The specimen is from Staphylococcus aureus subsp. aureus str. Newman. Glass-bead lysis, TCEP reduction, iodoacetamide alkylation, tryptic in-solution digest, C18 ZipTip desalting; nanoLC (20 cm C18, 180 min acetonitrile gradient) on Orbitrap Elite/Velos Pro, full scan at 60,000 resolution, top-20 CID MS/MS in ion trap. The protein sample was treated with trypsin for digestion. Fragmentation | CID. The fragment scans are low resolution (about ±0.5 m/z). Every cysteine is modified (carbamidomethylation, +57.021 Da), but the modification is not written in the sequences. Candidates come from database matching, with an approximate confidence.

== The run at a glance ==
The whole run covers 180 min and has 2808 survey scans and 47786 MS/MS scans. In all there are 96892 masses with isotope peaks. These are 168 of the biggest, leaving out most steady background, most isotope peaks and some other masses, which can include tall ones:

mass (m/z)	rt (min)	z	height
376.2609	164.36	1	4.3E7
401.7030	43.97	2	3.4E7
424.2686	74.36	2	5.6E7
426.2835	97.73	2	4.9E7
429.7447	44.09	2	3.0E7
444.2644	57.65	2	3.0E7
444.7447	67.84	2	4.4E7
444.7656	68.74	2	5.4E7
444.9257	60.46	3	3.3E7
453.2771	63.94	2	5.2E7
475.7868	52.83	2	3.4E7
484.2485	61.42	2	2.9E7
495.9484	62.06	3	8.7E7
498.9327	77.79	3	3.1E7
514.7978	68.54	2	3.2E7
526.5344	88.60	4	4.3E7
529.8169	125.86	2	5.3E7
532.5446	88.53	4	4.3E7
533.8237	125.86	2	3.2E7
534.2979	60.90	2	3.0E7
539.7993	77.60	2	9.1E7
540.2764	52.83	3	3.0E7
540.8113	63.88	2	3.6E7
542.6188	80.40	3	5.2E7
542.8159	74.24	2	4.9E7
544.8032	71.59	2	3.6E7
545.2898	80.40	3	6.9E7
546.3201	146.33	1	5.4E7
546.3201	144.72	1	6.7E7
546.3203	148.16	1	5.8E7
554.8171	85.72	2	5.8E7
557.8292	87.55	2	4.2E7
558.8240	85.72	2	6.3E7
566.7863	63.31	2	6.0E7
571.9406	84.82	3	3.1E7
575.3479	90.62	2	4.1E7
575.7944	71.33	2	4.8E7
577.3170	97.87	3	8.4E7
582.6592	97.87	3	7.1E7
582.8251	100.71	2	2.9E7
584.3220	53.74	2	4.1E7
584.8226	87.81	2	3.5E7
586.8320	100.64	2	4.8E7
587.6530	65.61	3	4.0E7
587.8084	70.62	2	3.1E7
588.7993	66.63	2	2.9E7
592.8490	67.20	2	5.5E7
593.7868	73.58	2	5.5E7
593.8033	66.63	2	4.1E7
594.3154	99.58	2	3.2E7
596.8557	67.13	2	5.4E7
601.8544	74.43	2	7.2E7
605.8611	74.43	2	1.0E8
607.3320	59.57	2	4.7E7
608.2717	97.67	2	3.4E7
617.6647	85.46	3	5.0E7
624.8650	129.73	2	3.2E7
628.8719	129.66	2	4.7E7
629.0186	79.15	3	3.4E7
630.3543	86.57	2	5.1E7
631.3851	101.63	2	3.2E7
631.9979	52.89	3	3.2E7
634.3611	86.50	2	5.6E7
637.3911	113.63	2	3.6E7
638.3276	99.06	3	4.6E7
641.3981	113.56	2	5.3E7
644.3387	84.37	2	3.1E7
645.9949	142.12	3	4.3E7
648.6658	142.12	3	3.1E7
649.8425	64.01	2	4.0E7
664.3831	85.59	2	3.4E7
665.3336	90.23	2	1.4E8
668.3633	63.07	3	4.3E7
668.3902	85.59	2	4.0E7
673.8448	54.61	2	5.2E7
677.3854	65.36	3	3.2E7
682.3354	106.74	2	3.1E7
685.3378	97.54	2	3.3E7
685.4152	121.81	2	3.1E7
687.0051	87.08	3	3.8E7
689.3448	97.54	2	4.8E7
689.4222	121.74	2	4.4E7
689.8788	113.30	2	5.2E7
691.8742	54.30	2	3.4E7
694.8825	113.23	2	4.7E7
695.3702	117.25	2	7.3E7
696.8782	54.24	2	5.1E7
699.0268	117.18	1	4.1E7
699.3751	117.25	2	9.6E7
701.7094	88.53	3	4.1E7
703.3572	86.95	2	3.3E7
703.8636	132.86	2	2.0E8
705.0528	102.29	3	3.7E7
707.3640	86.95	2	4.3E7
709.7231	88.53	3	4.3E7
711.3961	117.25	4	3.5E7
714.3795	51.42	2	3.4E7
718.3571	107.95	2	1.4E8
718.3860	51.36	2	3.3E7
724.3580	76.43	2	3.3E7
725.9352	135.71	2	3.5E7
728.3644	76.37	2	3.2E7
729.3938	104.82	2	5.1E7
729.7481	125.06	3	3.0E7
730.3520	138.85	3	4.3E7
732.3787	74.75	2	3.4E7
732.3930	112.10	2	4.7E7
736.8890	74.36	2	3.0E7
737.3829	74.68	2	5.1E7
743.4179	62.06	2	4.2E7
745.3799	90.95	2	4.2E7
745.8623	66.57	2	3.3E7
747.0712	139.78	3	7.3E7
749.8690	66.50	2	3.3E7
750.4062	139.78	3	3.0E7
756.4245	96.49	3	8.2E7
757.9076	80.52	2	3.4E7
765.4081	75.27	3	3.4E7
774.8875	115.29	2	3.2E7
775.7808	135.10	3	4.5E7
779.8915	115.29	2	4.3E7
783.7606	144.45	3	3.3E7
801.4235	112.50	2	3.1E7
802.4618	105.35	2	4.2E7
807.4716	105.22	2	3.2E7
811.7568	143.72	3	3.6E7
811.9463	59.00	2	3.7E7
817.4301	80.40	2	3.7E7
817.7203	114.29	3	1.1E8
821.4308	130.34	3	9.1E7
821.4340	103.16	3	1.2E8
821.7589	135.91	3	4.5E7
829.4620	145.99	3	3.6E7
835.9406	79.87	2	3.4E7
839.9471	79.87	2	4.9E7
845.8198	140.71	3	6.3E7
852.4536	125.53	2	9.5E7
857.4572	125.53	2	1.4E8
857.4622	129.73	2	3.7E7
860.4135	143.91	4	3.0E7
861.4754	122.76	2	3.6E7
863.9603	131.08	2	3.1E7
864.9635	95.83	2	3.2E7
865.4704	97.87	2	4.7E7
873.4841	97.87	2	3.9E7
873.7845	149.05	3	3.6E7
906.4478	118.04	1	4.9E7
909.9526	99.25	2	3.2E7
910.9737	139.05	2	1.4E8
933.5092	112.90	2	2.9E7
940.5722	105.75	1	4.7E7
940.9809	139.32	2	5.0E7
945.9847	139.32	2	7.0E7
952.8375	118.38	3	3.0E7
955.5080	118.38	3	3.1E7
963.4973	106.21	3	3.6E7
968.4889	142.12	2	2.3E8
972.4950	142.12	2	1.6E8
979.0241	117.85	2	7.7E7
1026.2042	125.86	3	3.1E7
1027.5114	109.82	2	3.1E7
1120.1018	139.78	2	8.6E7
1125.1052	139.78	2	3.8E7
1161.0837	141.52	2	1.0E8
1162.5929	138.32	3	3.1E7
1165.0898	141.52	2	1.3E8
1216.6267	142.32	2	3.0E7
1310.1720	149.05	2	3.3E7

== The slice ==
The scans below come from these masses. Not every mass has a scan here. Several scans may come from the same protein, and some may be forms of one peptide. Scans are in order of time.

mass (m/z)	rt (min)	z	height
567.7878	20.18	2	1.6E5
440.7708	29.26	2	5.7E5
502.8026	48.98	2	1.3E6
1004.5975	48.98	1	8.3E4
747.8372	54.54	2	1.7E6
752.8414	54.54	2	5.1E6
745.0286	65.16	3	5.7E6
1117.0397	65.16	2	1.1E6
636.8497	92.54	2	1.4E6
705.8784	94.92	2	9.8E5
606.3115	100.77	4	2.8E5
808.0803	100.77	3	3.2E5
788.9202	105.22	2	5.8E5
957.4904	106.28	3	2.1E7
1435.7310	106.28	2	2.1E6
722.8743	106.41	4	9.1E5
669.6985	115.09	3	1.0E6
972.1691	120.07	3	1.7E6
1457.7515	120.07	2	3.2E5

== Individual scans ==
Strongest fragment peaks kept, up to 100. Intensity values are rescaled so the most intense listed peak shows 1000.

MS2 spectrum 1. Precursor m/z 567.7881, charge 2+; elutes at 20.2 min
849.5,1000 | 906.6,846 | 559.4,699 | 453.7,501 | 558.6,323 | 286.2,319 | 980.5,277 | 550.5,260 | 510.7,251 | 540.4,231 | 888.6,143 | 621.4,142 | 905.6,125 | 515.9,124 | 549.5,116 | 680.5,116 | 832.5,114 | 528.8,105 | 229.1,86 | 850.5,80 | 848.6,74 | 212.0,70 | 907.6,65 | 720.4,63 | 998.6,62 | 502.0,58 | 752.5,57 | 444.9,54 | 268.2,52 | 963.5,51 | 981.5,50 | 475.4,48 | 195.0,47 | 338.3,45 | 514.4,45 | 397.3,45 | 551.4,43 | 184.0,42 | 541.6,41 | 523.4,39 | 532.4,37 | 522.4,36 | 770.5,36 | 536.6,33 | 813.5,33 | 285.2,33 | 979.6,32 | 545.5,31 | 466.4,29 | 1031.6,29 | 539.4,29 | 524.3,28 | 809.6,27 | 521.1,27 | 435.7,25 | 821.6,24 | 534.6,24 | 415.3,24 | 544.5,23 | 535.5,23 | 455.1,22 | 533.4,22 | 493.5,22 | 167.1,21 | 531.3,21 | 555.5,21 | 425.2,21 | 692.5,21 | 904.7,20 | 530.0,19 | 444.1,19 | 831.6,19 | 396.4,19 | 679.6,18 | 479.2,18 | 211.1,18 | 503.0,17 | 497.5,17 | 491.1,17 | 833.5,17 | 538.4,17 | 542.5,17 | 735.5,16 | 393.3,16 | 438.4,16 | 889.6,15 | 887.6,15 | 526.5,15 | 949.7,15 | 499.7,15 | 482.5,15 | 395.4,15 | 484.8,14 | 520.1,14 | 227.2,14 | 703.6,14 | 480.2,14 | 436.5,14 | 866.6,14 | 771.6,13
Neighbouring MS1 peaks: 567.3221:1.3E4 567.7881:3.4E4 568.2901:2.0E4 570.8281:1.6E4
Proposed peptides:
- NNPER[Label:13C(6)15N(4)]VEMK[Label:13C(6)15N(2)] (99%)
From: Large ribosomal subunit protein bL33C (rpmG3, A6QH94)
What each peak is: b7 at 849.5, y7 at 906.6, y7++ at 453.7, precursor-H2O++ at 558.6, y2 at 286.2, b8 at 980.5, y8++ at 510.7, y7-H2O at 888.6, b5 at 621.4, y5 at 680.5, b7-NH3 at 832.5, b2 at 229.1, b7 iso1 at 850.5, y7 iso1 at 907.6, b6 at 720.4, b8-NH3 at 963.5, b8 iso1 at 981.5, y4 at 514.4, y3-H2O at 397.3, y6 at 809.6, y3 at 415.3, b7-NH3 iso1 at 833.5

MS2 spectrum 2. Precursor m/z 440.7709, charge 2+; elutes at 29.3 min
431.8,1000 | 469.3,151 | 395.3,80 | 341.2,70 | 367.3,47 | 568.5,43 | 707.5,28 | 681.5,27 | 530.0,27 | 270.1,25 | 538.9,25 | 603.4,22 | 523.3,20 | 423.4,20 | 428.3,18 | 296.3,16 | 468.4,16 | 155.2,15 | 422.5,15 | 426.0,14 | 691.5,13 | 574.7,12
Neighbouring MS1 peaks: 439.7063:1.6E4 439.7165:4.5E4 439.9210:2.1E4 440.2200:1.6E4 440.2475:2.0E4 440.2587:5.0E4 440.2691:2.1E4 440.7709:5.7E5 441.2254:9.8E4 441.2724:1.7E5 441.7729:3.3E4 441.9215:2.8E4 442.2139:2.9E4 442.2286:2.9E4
Proposed peptides:
- QALVQSVK[Label:13C(6)15N(2)] (99%)
From: Uncharacterized protein (NWMN_1820, A0A0H3KHI4)
What each peak is: precursor-H2O++ at 431.8, y4 at 469.3, b4-NH3 at 395.3, y3 at 341.2, y5 at 568.5, y6 at 681.5, b5-NH3 at 523.3, b3-NH3 at 296.3, y1 at 155.2

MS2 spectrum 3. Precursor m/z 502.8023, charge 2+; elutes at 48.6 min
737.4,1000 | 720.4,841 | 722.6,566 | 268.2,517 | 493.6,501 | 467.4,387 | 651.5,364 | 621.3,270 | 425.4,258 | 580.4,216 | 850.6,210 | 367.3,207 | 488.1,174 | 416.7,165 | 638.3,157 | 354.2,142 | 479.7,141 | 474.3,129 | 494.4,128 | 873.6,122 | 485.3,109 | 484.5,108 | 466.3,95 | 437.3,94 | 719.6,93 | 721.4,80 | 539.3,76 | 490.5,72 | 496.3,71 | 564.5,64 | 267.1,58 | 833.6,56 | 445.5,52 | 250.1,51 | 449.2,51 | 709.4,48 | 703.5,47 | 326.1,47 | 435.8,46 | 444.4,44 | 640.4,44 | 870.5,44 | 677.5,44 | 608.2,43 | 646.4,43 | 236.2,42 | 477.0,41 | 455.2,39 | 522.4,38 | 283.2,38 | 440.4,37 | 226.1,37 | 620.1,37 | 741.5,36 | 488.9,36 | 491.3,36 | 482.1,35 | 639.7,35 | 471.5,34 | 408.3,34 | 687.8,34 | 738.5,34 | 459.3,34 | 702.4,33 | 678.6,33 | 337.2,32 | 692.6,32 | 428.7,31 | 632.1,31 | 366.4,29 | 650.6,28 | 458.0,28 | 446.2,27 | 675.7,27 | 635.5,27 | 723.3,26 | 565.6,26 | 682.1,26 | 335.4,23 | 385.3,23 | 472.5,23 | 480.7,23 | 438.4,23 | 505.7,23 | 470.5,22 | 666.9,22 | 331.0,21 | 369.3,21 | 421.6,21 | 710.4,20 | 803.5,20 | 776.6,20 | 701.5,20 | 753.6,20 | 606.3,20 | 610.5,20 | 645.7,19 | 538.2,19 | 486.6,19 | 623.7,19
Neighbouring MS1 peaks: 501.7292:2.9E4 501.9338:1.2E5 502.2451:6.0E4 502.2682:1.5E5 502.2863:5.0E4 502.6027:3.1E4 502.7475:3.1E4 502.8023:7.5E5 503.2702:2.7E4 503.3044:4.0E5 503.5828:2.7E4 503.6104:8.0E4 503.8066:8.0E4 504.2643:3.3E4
Proposed peptides:
- GPQAANVVK[Label:13C(6)15N(2)]L (99%)
From: Cold shock protein CspA (cspA, Q7A2R8)
What each peak is: b8 at 737.4, b8-NH3 at 720.4, y7 at 722.6, y2 at 268.2, precursor-H2O++ at 493.6, y6 at 651.5, b7-NH3 at 621.3, y5 at 580.4, y8 at 850.6, y3 at 367.3, b7 at 638.3, b4 at 354.2, y9++ at 474.3, b9 at 873.6, y4 at 466.3, b9++ at 437.3, b8-NH3 iso1 at 721.4, b6 at 539.3, b3 at 283.2, b8 iso1 at 738.5, b4-NH3 at 337.2

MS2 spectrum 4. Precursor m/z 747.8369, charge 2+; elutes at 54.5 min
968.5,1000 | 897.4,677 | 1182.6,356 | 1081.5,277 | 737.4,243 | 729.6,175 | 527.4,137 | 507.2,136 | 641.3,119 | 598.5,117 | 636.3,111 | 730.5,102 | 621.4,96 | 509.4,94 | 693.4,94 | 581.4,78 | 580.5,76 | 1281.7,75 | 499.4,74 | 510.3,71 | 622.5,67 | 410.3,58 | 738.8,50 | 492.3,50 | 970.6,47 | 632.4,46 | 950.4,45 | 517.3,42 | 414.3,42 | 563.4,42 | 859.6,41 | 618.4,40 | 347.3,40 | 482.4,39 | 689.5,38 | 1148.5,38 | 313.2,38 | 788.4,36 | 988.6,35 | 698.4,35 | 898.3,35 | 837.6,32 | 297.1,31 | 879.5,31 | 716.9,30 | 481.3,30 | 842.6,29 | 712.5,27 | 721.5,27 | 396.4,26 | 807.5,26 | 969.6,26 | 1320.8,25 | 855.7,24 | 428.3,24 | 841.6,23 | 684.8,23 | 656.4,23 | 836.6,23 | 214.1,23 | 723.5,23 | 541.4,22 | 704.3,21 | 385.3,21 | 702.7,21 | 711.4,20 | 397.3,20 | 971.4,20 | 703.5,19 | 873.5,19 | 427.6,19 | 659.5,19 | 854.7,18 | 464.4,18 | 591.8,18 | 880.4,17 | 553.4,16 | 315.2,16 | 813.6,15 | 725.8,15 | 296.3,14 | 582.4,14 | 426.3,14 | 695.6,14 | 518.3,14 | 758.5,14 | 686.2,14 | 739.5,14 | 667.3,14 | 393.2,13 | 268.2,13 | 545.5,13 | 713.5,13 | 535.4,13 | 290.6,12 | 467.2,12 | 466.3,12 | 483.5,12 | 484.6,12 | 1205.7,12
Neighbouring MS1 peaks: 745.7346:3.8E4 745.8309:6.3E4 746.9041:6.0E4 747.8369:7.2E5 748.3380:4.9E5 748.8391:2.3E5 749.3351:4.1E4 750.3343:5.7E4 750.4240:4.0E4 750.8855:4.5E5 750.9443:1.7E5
Proposed peptides:
- VNVTLACTECGDR (99%)
From: Large ribosomal subunit protein bL33C (rpmG3, A6QH94) (or a close relative)
What each peak is: y8 at 968.5, y7 at 897.4, y10 at 1182.6, y9 at 1081.5, y6 at 737.4, b5 at 527.4, y4 at 507.2, y11++ at 641.3, b6 at 598.5, y5 at 636.3, b5-H2O at 509.4, b6-NH3 at 581.4, b6-H2O at 580.5, y11 at 1281.7, a5 at 499.4, b9-H2O at 970.6, y8-H2O at 950.4, b4 at 414.3, b8 at 859.6, y5-H2O at 618.4, y3 at 347.3, b10 at 1148.5, b3 at 313.2, b9 at 988.6, y12++ at 698.4, y7 iso1 at 898.3, b4-H2O at 396.4, y8 iso1 at 969.6, b12 at 1320.8, b8-H2O at 841.6, b2 at 214.1, y9++ at 541.4, b6-NH3 iso1 at 582.4, b7 at 758.5

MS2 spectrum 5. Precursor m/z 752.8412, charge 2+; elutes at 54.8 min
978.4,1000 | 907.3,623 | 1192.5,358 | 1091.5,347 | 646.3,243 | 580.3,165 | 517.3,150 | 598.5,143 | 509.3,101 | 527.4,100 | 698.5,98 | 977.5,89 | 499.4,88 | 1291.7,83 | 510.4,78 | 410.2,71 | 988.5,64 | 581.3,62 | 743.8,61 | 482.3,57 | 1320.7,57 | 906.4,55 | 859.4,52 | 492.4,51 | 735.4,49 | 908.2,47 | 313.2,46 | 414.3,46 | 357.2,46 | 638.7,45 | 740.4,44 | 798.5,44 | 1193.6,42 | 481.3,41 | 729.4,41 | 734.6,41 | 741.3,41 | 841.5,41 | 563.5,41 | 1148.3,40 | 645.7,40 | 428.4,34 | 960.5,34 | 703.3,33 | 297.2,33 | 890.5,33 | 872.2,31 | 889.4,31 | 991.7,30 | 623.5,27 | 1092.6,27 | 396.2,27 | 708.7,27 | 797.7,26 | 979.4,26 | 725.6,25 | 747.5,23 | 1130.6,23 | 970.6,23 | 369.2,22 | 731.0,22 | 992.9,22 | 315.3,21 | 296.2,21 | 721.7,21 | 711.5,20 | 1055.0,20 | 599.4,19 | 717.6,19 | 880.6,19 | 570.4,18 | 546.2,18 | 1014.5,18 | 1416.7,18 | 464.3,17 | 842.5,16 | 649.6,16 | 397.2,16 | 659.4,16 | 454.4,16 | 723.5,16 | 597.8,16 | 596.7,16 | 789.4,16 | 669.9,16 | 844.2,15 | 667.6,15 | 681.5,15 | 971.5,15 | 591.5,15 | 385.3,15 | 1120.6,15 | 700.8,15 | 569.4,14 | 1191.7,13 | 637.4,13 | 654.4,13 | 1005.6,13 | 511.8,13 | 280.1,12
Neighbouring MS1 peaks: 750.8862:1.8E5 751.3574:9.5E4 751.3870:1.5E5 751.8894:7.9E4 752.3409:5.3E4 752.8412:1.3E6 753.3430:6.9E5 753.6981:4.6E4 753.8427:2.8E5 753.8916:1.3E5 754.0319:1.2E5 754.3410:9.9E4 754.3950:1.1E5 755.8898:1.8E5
Against scan 4, the neutral mass is about 10.01 Da heavier. Recurring here: scan 4's b3, b4, b5, b6, b8, b9 and b12. Moved by the same mass: that scan's y3 to 357.2, y4 to 517.3, y5 to 646.3, y6 to 747.5, y7 to 907.3.
Proposed peptides:
- VNVTLACTECGDR[Label:13C(6)15N(4)] (99%)
From: Large ribosomal subunit protein bL33C (rpmG3, A6QH94) (or a close relative)
What each peak is: y8 at 978.4, y7 at 907.3, y10 at 1192.5, y9 at 1091.5, y5 at 646.3, b6-H2O at 580.3, y4 at 517.3, b6 at 598.5, b5-H2O at 509.3, b5 at 527.4, a5 at 499.4, y11 at 1291.7, b9 at 988.5, b12 at 1320.7, b8 at 859.4, y7 iso1 at 908.2, b3 at 313.2, b4 at 414.3, y3 at 357.2, b7-H2O at 740.4, y10 iso1 at 1193.6, y6-H2O at 729.4, b8-H2O at 841.5, y12++ at 703.3, y7-H2O at 889.4, y9 iso1 at 1092.6, b4-H2O at 396.2, y8 iso1 at 979.4, y6 at 747.5, b10-H2O at 1130.6, b9-H2O at 970.6, b3-NH3 at 296.2, b6 iso1 at 599.4

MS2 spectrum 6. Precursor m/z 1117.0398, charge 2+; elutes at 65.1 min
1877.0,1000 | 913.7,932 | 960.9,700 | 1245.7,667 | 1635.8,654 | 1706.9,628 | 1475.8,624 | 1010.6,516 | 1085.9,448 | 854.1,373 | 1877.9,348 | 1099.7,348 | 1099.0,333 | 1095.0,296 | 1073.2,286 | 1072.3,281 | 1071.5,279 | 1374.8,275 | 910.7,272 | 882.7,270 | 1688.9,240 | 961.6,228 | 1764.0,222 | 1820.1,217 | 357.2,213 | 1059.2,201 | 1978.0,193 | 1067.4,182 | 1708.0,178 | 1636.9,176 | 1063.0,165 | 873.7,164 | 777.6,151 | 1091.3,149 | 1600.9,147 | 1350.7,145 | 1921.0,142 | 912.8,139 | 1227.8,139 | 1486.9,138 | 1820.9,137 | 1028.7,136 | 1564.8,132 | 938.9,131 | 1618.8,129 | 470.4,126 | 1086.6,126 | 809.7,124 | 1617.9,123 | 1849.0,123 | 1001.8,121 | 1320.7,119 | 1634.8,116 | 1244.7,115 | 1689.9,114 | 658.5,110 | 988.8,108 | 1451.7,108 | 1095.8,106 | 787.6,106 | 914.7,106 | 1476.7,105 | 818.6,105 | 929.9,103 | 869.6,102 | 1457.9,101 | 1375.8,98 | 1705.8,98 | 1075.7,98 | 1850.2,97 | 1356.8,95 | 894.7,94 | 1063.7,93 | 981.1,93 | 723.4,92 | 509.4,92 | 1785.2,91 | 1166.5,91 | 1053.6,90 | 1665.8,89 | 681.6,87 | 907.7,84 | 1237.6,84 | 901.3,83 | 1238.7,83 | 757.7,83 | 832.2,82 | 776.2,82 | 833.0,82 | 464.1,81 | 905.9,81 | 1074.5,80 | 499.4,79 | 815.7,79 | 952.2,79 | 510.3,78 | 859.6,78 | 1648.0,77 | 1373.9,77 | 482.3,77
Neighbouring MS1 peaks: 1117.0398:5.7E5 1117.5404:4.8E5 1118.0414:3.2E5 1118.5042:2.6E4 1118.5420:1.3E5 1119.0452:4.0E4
Against scan 5, the neutral mass is about 728.40 Da heavier. The peaks in common include that scan's b8 and b12. Moved by the same mass: that scan's y3 to 1085.9 (y9 here), y4 to 1245.7 (y10 here), y5 to 1374.8 (y11 here), y6 to 1475.8 (y12 here), y7 to 1635.8 (y13 here).
Proposed peptides:
- VNVTLACTECGDR[Label:13C(6)15N(4)]NYITTK[Label:13C(6)15N(2)] (99%)
From: Large ribosomal subunit protein bL33C (rpmG3, A6QH94) (or a close relative)
What each peak is: b16 at 1877.0, y7 at 913.7, y16++ at 960.9, y10 at 1245.7, y13 at 1635.8, y14 at 1706.9, y12 at 1475.8, y17++ at 1010.6, y9 at 1085.9, y14++ at 854.1, b16 iso1 at 1877.9, y11 at 1374.8, y15++ at 910.7, b15 at 1764.0, y15 at 1820.1, y3 at 357.2, b17 at 1978.0, y14 iso1 at 1708.0, y13 iso1 at 1636.9, b14 at 1600.9, y16 at 1921.0, y10-H2O at 1227.8, b13 at 1486.9, y15 iso1 at 1820.9, y8 at 1028.7, y13-H2O iso1 at 1618.8, y4 at 470.4, y13-H2O at 1617.9, a16 at 1849.0, b12 at 1320.7, y7 iso1 at 914.7, y12 iso1 at 1476.7, y13++ at 818.6, y12-H2O at 1457.9, y11 iso1 at 1375.8, y11-H2O at 1356.8, b5-H2O at 509.4, a5 at 499.4, y16-H2O++ at 952.2, b8 at 859.6

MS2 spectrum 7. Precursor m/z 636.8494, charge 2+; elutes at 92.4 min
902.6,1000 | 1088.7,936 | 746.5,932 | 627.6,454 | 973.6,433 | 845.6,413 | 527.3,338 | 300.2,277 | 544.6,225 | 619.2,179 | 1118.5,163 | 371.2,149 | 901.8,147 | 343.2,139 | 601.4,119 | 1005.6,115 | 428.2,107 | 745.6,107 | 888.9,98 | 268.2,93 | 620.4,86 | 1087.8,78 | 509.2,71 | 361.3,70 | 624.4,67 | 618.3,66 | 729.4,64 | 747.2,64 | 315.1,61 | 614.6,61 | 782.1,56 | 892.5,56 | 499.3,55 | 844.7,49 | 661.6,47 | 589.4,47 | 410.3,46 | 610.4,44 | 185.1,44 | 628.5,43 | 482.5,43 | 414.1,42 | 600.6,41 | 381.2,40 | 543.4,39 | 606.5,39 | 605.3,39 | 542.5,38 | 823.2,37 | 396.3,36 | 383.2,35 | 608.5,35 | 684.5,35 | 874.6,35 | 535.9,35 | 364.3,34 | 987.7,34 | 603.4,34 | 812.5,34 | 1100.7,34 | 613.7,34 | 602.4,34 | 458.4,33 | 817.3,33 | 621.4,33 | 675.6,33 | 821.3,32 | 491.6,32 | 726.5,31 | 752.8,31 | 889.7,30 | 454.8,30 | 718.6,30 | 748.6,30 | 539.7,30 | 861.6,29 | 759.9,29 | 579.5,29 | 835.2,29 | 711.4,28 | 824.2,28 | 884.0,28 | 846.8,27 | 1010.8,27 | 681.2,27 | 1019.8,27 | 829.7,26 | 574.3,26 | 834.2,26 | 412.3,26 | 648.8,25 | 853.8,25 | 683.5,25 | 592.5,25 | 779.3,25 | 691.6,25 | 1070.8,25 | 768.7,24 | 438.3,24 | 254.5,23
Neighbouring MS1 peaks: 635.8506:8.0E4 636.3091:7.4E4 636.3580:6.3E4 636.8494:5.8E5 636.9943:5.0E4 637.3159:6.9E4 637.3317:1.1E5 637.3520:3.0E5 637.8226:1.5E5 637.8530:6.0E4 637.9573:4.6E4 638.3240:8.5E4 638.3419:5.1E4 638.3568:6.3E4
Proposed peptides:
- ALDAGVDSYILK[Label:13C(6)15N(2)] (99%)
From: Response regulator protein VraR (vraR, Q7A2Q1)
What each peak is: y8 at 902.6, y10 at 1088.7, y6 at 746.5, precursor-H2O++ at 627.6, y9 at 973.6, y7 at 845.6, b6 at 527.3, b3 at 300.2, y4 or y10++ at 544.6, b11 at 1118.5, b4 at 371.2, a4 at 343.2, y11++ at 601.4, b10 at 1005.6, b5 at 428.2, y2 at 268.2, b6-H2O at 509.2, b7-H2O at 624.4, b9 at 892.5, b5-H2O at 410.3, b2 at 185.1, y3 at 381.2, b11-H2O at 1100.7, b8-H2O at 711.4

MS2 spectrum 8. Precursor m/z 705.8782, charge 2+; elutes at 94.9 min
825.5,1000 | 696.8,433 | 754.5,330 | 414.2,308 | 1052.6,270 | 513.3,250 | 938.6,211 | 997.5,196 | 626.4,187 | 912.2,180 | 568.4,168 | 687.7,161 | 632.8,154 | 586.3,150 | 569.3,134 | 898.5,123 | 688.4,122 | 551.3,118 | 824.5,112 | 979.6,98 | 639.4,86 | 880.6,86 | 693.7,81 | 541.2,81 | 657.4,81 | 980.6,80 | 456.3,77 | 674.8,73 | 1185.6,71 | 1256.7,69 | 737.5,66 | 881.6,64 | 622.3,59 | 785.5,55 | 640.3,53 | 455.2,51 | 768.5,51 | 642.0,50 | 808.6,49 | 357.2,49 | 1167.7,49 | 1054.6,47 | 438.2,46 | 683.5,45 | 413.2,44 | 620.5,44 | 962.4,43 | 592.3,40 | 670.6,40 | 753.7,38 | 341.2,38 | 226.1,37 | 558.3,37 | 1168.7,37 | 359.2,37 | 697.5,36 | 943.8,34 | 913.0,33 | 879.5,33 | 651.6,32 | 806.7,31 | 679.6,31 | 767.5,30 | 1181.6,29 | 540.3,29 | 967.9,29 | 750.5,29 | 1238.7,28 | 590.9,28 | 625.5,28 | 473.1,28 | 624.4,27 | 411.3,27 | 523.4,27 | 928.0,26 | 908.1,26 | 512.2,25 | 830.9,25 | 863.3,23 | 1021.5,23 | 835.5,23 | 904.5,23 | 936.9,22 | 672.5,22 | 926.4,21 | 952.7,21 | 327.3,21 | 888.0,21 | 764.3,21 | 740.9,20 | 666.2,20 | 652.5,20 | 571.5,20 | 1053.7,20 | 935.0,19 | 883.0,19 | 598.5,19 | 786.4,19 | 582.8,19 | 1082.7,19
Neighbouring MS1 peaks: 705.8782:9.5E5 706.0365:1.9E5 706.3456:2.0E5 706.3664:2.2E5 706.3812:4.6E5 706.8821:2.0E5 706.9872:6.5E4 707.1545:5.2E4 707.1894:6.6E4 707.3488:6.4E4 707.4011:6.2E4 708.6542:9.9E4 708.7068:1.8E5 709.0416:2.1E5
Proposed peptides:
- AGTENLAQIVGMAK[Label:13C(6)15N(2)] (99%)
From: cysteine desulfurase (NWMN_1524, A0A0H3KD37)
What each peak is: y8 at 825.5, precursor-H2O++ at 696.8, y7 at 754.5, y4 at 414.2, y10 at 1052.6, y5 at 513.3, y9 at 938.6, b10 at 997.5, y6 at 626.4, b6-H2O at 568.4, y12-H2O++ at 632.8, b6 at 586.3, b9 at 898.5, b10-H2O at 979.6, b7-H2O at 639.4, b9-H2O at 880.6, b7 at 657.4, b5-NH3 at 456.3, b12 at 1185.6, b13 at 1256.7, y7-NH3 at 737.5, b8 at 785.5, b5-H2O at 455.2, y3 at 357.2, b12-H2O at 1167.7, b11 at 1054.6, b4-H2O at 341.2, a6 at 558.3, b4 at 359.2, b8-H2O at 767.5, y11 at 1181.6, b13-H2O at 1238.7, y10 iso1 at 1053.7, b8 iso1 at 786.4

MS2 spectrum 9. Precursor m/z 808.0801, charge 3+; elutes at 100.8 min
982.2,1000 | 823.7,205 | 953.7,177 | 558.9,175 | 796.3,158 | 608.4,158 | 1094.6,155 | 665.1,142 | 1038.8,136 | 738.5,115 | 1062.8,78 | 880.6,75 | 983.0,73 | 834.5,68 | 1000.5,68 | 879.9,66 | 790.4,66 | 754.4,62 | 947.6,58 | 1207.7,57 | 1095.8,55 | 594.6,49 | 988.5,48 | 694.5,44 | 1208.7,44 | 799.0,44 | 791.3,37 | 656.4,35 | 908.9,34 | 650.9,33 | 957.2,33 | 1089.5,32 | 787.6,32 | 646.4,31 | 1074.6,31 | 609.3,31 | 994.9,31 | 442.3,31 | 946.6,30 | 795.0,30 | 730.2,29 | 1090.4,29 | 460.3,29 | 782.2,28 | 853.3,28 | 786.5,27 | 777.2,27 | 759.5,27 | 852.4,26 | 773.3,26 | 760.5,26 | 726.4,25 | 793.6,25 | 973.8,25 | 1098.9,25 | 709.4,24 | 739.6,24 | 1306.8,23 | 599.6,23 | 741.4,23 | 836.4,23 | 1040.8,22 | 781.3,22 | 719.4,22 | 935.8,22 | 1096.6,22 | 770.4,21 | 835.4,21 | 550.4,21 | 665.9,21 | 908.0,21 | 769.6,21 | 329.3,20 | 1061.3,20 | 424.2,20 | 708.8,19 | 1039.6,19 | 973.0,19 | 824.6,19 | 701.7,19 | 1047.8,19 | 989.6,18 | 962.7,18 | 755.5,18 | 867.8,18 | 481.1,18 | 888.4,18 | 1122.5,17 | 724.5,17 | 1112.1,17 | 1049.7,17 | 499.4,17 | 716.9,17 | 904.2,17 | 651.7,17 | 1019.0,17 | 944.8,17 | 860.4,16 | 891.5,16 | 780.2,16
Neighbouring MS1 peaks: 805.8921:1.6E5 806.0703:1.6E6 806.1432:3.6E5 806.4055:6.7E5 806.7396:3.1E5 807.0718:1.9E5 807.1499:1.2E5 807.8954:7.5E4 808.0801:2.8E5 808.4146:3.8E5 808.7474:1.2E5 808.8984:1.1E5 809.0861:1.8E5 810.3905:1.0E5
Proposed peptides:
- SGTTIGFIPTMGALHDGHLTMVR[Label:13C(6)15N(4)] (85%)
From: Pantothenate synthetase (panC, A6QK85)
What each peak is: y18++ at 982.2, y15++ or y7 at 823.7, y17++ at 953.7, y19++ at 1038.8, y16++ at 879.9, b5 at 460.3

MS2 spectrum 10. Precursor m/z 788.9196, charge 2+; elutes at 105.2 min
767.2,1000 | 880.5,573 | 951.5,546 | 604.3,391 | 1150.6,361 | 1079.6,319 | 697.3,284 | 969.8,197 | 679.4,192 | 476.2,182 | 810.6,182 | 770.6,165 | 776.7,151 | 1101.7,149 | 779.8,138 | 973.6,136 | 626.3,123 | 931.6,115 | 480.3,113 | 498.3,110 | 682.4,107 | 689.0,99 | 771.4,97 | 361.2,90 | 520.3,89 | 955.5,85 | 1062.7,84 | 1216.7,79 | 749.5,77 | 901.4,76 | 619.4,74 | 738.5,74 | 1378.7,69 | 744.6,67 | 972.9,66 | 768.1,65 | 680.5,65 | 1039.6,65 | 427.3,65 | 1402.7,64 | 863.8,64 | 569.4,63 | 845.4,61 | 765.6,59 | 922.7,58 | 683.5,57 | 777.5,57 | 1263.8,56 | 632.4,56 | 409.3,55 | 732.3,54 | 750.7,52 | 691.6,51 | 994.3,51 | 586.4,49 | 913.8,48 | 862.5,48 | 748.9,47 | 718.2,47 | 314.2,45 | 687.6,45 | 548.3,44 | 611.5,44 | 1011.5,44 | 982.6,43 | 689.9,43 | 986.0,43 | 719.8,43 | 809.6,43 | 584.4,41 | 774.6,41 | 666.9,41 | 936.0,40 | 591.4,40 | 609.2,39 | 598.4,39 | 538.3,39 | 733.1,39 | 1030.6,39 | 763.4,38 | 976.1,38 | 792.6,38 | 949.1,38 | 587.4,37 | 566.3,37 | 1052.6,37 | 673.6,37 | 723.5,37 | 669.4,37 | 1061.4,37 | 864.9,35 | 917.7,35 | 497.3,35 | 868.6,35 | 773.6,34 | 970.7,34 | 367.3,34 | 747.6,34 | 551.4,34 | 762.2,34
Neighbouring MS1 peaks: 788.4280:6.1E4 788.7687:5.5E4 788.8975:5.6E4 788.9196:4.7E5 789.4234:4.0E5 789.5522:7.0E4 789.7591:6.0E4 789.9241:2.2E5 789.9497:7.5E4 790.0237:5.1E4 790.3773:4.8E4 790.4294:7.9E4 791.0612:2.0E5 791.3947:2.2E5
Proposed peptides:
- SLLLAQALYQDGER (99%)
From: Pantothenate synthetase (panC, A6QK85)
What each peak is: y6 at 767.2, y7 at 880.5, y8 at 951.5, y5 at 604.3, y10 at 1150.6, y9 at 1079.6, b7 at 697.3, b7-H2O at 679.4, y4 at 476.2, b8 at 810.6, b10 at 1101.7, precursor-H2O++ at 779.8, b9 at 973.6, b6 at 626.3, b5-H2O at 480.3, b5 at 498.3, y12++ at 689.0, y3 at 361.2, b9-H2O at 955.5, b11 at 1216.7, y6 iso1 at 768.1, b7-H2O iso1 at 680.5, b4 at 427.3, b13 at 1402.7, b4-H2O at 409.3, y7-H2O at 862.5, b3 at 314.2, a6 at 598.4

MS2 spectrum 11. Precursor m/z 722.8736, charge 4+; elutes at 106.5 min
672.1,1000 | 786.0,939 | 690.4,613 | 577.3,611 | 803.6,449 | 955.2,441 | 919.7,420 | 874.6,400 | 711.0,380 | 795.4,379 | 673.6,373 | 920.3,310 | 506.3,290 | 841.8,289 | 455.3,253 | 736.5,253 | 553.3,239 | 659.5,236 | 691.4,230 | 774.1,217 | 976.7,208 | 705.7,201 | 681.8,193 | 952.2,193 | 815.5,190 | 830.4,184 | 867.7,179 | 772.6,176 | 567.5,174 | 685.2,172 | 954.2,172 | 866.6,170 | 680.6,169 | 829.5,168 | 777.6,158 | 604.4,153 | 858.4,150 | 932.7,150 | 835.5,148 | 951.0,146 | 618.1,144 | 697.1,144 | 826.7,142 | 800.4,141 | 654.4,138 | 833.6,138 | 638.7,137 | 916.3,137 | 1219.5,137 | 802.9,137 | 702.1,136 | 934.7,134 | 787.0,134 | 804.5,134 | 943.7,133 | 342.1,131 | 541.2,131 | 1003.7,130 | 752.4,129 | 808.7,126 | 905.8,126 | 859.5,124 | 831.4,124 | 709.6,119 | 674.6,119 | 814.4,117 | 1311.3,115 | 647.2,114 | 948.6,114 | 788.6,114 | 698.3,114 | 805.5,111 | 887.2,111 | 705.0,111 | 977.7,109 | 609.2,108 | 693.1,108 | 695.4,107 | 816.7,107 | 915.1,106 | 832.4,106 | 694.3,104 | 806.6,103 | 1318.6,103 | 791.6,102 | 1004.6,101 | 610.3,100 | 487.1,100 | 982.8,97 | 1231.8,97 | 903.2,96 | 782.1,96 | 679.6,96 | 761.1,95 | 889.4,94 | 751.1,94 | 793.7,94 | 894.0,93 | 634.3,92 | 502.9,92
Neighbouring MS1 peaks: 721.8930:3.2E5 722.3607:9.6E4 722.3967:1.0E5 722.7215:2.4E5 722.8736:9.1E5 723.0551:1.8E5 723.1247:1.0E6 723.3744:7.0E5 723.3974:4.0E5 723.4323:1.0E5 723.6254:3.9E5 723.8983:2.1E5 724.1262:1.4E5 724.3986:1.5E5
Proposed peptides:
- SLEEGQAVEFEVVEGDR[Label:13C(6)15N(4)]GPQAANVVK[Label:13C(6)15N(2)]L (90%)
From: Cold shock protein CspA (cspA, Q7A2R8)
What each peak is: y13++ at 672.1, y15++ at 786.0, y14++ at 736.5, b14++ at 774.1, y16++ at 835.5, b11 at 1219.5, b13++ at 709.6, b8 at 814.4, b25++ at 1311.3, b12 at 1318.6

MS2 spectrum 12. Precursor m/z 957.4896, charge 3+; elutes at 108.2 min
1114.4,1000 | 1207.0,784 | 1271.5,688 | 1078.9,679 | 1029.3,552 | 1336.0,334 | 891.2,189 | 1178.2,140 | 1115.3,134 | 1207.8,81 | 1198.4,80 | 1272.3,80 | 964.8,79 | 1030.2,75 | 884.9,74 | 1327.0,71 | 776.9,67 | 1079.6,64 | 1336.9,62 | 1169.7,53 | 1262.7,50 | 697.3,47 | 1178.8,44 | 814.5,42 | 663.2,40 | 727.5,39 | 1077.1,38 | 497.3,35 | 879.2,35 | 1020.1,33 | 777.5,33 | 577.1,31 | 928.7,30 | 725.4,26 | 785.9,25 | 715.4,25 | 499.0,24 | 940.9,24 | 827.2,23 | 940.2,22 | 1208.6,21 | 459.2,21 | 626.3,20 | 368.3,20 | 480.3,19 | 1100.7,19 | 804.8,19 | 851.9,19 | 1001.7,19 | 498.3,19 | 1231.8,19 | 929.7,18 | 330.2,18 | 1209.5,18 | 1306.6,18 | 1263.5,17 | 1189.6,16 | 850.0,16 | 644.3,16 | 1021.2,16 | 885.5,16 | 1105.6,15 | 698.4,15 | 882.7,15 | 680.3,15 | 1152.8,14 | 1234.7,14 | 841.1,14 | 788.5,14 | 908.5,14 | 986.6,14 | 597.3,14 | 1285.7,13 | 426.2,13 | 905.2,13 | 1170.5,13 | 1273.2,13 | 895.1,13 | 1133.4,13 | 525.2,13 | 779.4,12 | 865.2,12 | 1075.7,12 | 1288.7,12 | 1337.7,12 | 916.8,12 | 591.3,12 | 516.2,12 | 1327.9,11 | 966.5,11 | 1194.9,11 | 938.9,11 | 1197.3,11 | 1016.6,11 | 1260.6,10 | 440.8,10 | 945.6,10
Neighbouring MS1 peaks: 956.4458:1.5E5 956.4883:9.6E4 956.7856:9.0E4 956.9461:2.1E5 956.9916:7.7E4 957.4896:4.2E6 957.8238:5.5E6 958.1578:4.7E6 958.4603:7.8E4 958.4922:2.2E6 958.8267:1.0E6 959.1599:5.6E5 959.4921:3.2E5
Compared with scan 11, this peptide measures about 18.02 Da lighter. Recurring here: that scan's b8. Shifted by that mass, divided by the ion's charge: scan 11's y13++ to 663.2, y14++ to 727.5, y15++ to 776.9.
Proposed peptides:
- SLEEGQAVEFEVVEGDRGPQAANVVKL (99%)
From: Cold shock protein CspA (cspA, Q7A2R8)
What each peak is: y21++ at 1114.4, b23++ or y23++ at 1207.0, y24++ at 1271.5, y20++ or b20++ at 1078.9, y19++ at 1029.3, y25++ at 1336.0, y17++ at 891.2, y22++ at 1178.2, b23-H2O++ or y23-NH3++ at 1198.4, y18++ at 964.8, y15++ at 776.9, b8 at 814.5, y13++ at 663.2, y14++ at 727.5, y19-H2O++ at 1020.1, b7 at 715.4, y10++ at 499.0, b4 at 459.2

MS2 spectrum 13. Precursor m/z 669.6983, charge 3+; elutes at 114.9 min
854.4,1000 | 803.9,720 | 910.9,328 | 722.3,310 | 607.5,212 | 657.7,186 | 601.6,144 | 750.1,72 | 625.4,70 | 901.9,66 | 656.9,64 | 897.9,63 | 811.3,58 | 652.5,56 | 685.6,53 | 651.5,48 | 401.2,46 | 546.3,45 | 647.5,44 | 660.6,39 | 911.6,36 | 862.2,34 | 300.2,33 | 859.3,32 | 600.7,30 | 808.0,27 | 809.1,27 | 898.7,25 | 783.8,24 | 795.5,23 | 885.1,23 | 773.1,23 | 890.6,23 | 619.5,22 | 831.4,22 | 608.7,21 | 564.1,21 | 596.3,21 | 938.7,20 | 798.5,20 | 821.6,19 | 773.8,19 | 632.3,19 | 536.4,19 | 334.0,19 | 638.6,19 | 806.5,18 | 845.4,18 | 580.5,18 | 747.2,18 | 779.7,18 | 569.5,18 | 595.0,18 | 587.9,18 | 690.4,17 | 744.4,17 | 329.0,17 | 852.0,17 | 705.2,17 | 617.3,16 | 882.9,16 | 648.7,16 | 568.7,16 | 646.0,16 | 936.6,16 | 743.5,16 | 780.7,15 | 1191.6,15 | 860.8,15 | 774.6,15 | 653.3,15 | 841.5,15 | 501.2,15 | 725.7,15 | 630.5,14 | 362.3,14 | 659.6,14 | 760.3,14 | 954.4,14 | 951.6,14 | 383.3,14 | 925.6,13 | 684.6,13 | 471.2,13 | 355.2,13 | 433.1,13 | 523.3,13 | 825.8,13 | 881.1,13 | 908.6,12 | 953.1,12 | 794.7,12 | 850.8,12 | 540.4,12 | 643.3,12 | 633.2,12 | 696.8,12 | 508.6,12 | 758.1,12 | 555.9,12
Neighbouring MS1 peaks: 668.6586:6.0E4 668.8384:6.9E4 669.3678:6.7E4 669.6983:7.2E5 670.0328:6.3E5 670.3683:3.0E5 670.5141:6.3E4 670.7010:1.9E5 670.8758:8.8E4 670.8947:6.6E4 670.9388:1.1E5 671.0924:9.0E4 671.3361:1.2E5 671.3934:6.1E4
Proposed peptides:
- VIIDR[Label:13C(6)15N(4)]VTEYLESHISGR[Label:13C(6)15N(4)] (80%)
From: Pantothenate synthetase (panC, A6QK85), if the peptide is right
What each peak is: b5 at 607.5, y15++ at 897.9, y11++ at 651.5, y7 at 795.5, b5 iso1 at 608.7

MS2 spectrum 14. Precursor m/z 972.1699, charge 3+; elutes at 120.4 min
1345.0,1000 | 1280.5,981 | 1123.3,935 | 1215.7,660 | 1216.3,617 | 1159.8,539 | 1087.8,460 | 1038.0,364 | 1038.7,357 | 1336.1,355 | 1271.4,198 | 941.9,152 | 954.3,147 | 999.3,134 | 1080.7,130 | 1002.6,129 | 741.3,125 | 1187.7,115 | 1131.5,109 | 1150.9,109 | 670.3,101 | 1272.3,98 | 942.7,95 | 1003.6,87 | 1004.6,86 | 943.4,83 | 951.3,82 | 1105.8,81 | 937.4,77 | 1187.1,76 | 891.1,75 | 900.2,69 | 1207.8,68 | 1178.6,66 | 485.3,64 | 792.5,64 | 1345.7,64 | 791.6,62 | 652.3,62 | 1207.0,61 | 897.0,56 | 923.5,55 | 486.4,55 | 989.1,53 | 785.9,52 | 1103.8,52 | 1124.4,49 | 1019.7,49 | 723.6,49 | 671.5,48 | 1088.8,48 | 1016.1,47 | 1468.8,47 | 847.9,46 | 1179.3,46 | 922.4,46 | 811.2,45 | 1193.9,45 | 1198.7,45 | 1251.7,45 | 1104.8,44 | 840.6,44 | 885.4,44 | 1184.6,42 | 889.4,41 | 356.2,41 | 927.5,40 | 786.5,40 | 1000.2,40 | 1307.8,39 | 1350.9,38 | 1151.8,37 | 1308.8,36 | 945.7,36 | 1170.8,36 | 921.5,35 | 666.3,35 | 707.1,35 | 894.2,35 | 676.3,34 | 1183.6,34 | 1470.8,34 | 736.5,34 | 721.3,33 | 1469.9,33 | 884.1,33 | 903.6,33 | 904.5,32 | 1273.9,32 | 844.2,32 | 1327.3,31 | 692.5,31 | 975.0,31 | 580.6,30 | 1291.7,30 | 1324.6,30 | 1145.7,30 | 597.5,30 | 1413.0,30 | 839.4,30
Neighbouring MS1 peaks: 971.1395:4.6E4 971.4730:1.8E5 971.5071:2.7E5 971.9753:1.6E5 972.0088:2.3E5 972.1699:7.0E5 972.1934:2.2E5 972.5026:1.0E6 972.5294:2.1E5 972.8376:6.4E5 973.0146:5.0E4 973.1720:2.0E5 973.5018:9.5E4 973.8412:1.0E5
Proposed peptides:
- LLEEGQAVEFEVVEGDR[Label:13C(6)15N(4)]GPQAANVVK[Label:13C(6)15N(2)]L (90%)
From: a variant or close relative of Cold shock protein CspA (cspA, Q7A2R8)
What each peak is: y25++ at 1345.0, y24++ at 1280.5, y21++ at 1123.3, y23++ at 1215.7, y20++ at 1087.8, y19++ at 1038.0, y24-H2O++ at 1271.4, b7 at 741.3, b6 at 670.3, y22++ at 1187.1, b4 at 485.3, b6 iso1 at 671.5, b3 at 356.2, y11 at 1170.8, y14++ at 736.5

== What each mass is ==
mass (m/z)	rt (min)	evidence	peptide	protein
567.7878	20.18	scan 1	NNPER[Label:13C(6)15N(4)]VEMK[Label:13C(6)15N(2)]	rpmG3
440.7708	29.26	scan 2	QALVQSVK[Label:13C(6)15N(2)]	Uncharacterized protein (A0A0H3KHI4)
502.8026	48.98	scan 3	GPQAANVVK[Label:13C(6)15N(2)]L	cspA
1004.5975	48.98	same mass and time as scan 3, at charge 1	GPQAANVVK[Label:13C(6)15N(2)]L	cspA
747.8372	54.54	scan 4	VNVTLACTECGDR	rpmG3 (or a close relative)
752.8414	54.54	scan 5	VNVTLACTECGDR[Label:13C(6)15N(4)]	rpmG3 (or a close relative)
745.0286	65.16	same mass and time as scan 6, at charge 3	VNVTLACTECGDR[Label:13C(6)15N(4)]NYITTK[Label:13C(6)15N(2)]	rpmG3 (or a close relative)
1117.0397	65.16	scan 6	VNVTLACTECGDR[Label:13C(6)15N(4)]NYITTK[Label:13C(6)15N(2)]	rpmG3 (or a close relative)
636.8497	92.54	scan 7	ALDAGVDSYILK[Label:13C(6)15N(2)]	vraR
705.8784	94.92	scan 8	AGTENLAQIVGMAK[Label:13C(6)15N(2)]	cysteine desulfurase (A0A0H3KD37)
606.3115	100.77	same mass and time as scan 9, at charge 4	SGTTIGFIPTMGALHDGHLTMVR[Label:13C(6)15N(4)]	panC
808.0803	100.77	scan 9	SGTTIGFIPTMGALHDGHLTMVR[Label:13C(6)15N(4)]	panC
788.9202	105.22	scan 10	SLLLAQALYQDGER	panC
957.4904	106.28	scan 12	SLEEGQAVEFEVVEGDRGPQAANVVKL	cspA
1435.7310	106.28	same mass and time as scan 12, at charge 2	SLEEGQAVEFEVVEGDRGPQAANVVKL	cspA
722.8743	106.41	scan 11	SLEEGQAVEFEVVEGDR[Label:13C(6)15N(4)]GPQAANVVK[Label:13C(6)15N(2)]L	cspA
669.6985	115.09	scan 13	VIIDR[Label:13C(6)15N(4)]VTEYLESHISGR[Label:13C(6)15N(4)] (uncertain)	panC, if the peptide is right
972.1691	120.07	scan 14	LLEEGQAVEFEVVEGDR[Label:13C(6)15N(4)]GPQAANVVK[Label:13C(6)15N(2)]L	a variant or close relative of cspA
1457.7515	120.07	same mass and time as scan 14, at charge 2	LLEEGQAVEFEVVEGDR[Label:13C(6)15N(4)]GPQAANVVK[Label:13C(6)15N(2)]L	a variant or close relative of cspA

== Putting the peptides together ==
- Scans 1, 4, 5 and 6: 3 peptides of Large ribosomal subunit protein bL33C (rpmG3, A6QH94). These scans cover residues 3-21 and 25-33 of its 49 residues. 2 of the peptides could also come from a close relative.
- Scans 3, 11, 12 and 14: 3 peptides of Cold shock protein CspA (cspA, Q7A2R8) or of its close relatives.
- Scans 9 and 10: 2 peptides of Pantothenate synthetase (panC, A6QK85). These scans cover residues 21-43 and 206-219 of its 283 residues. Scan 13 may belong here too.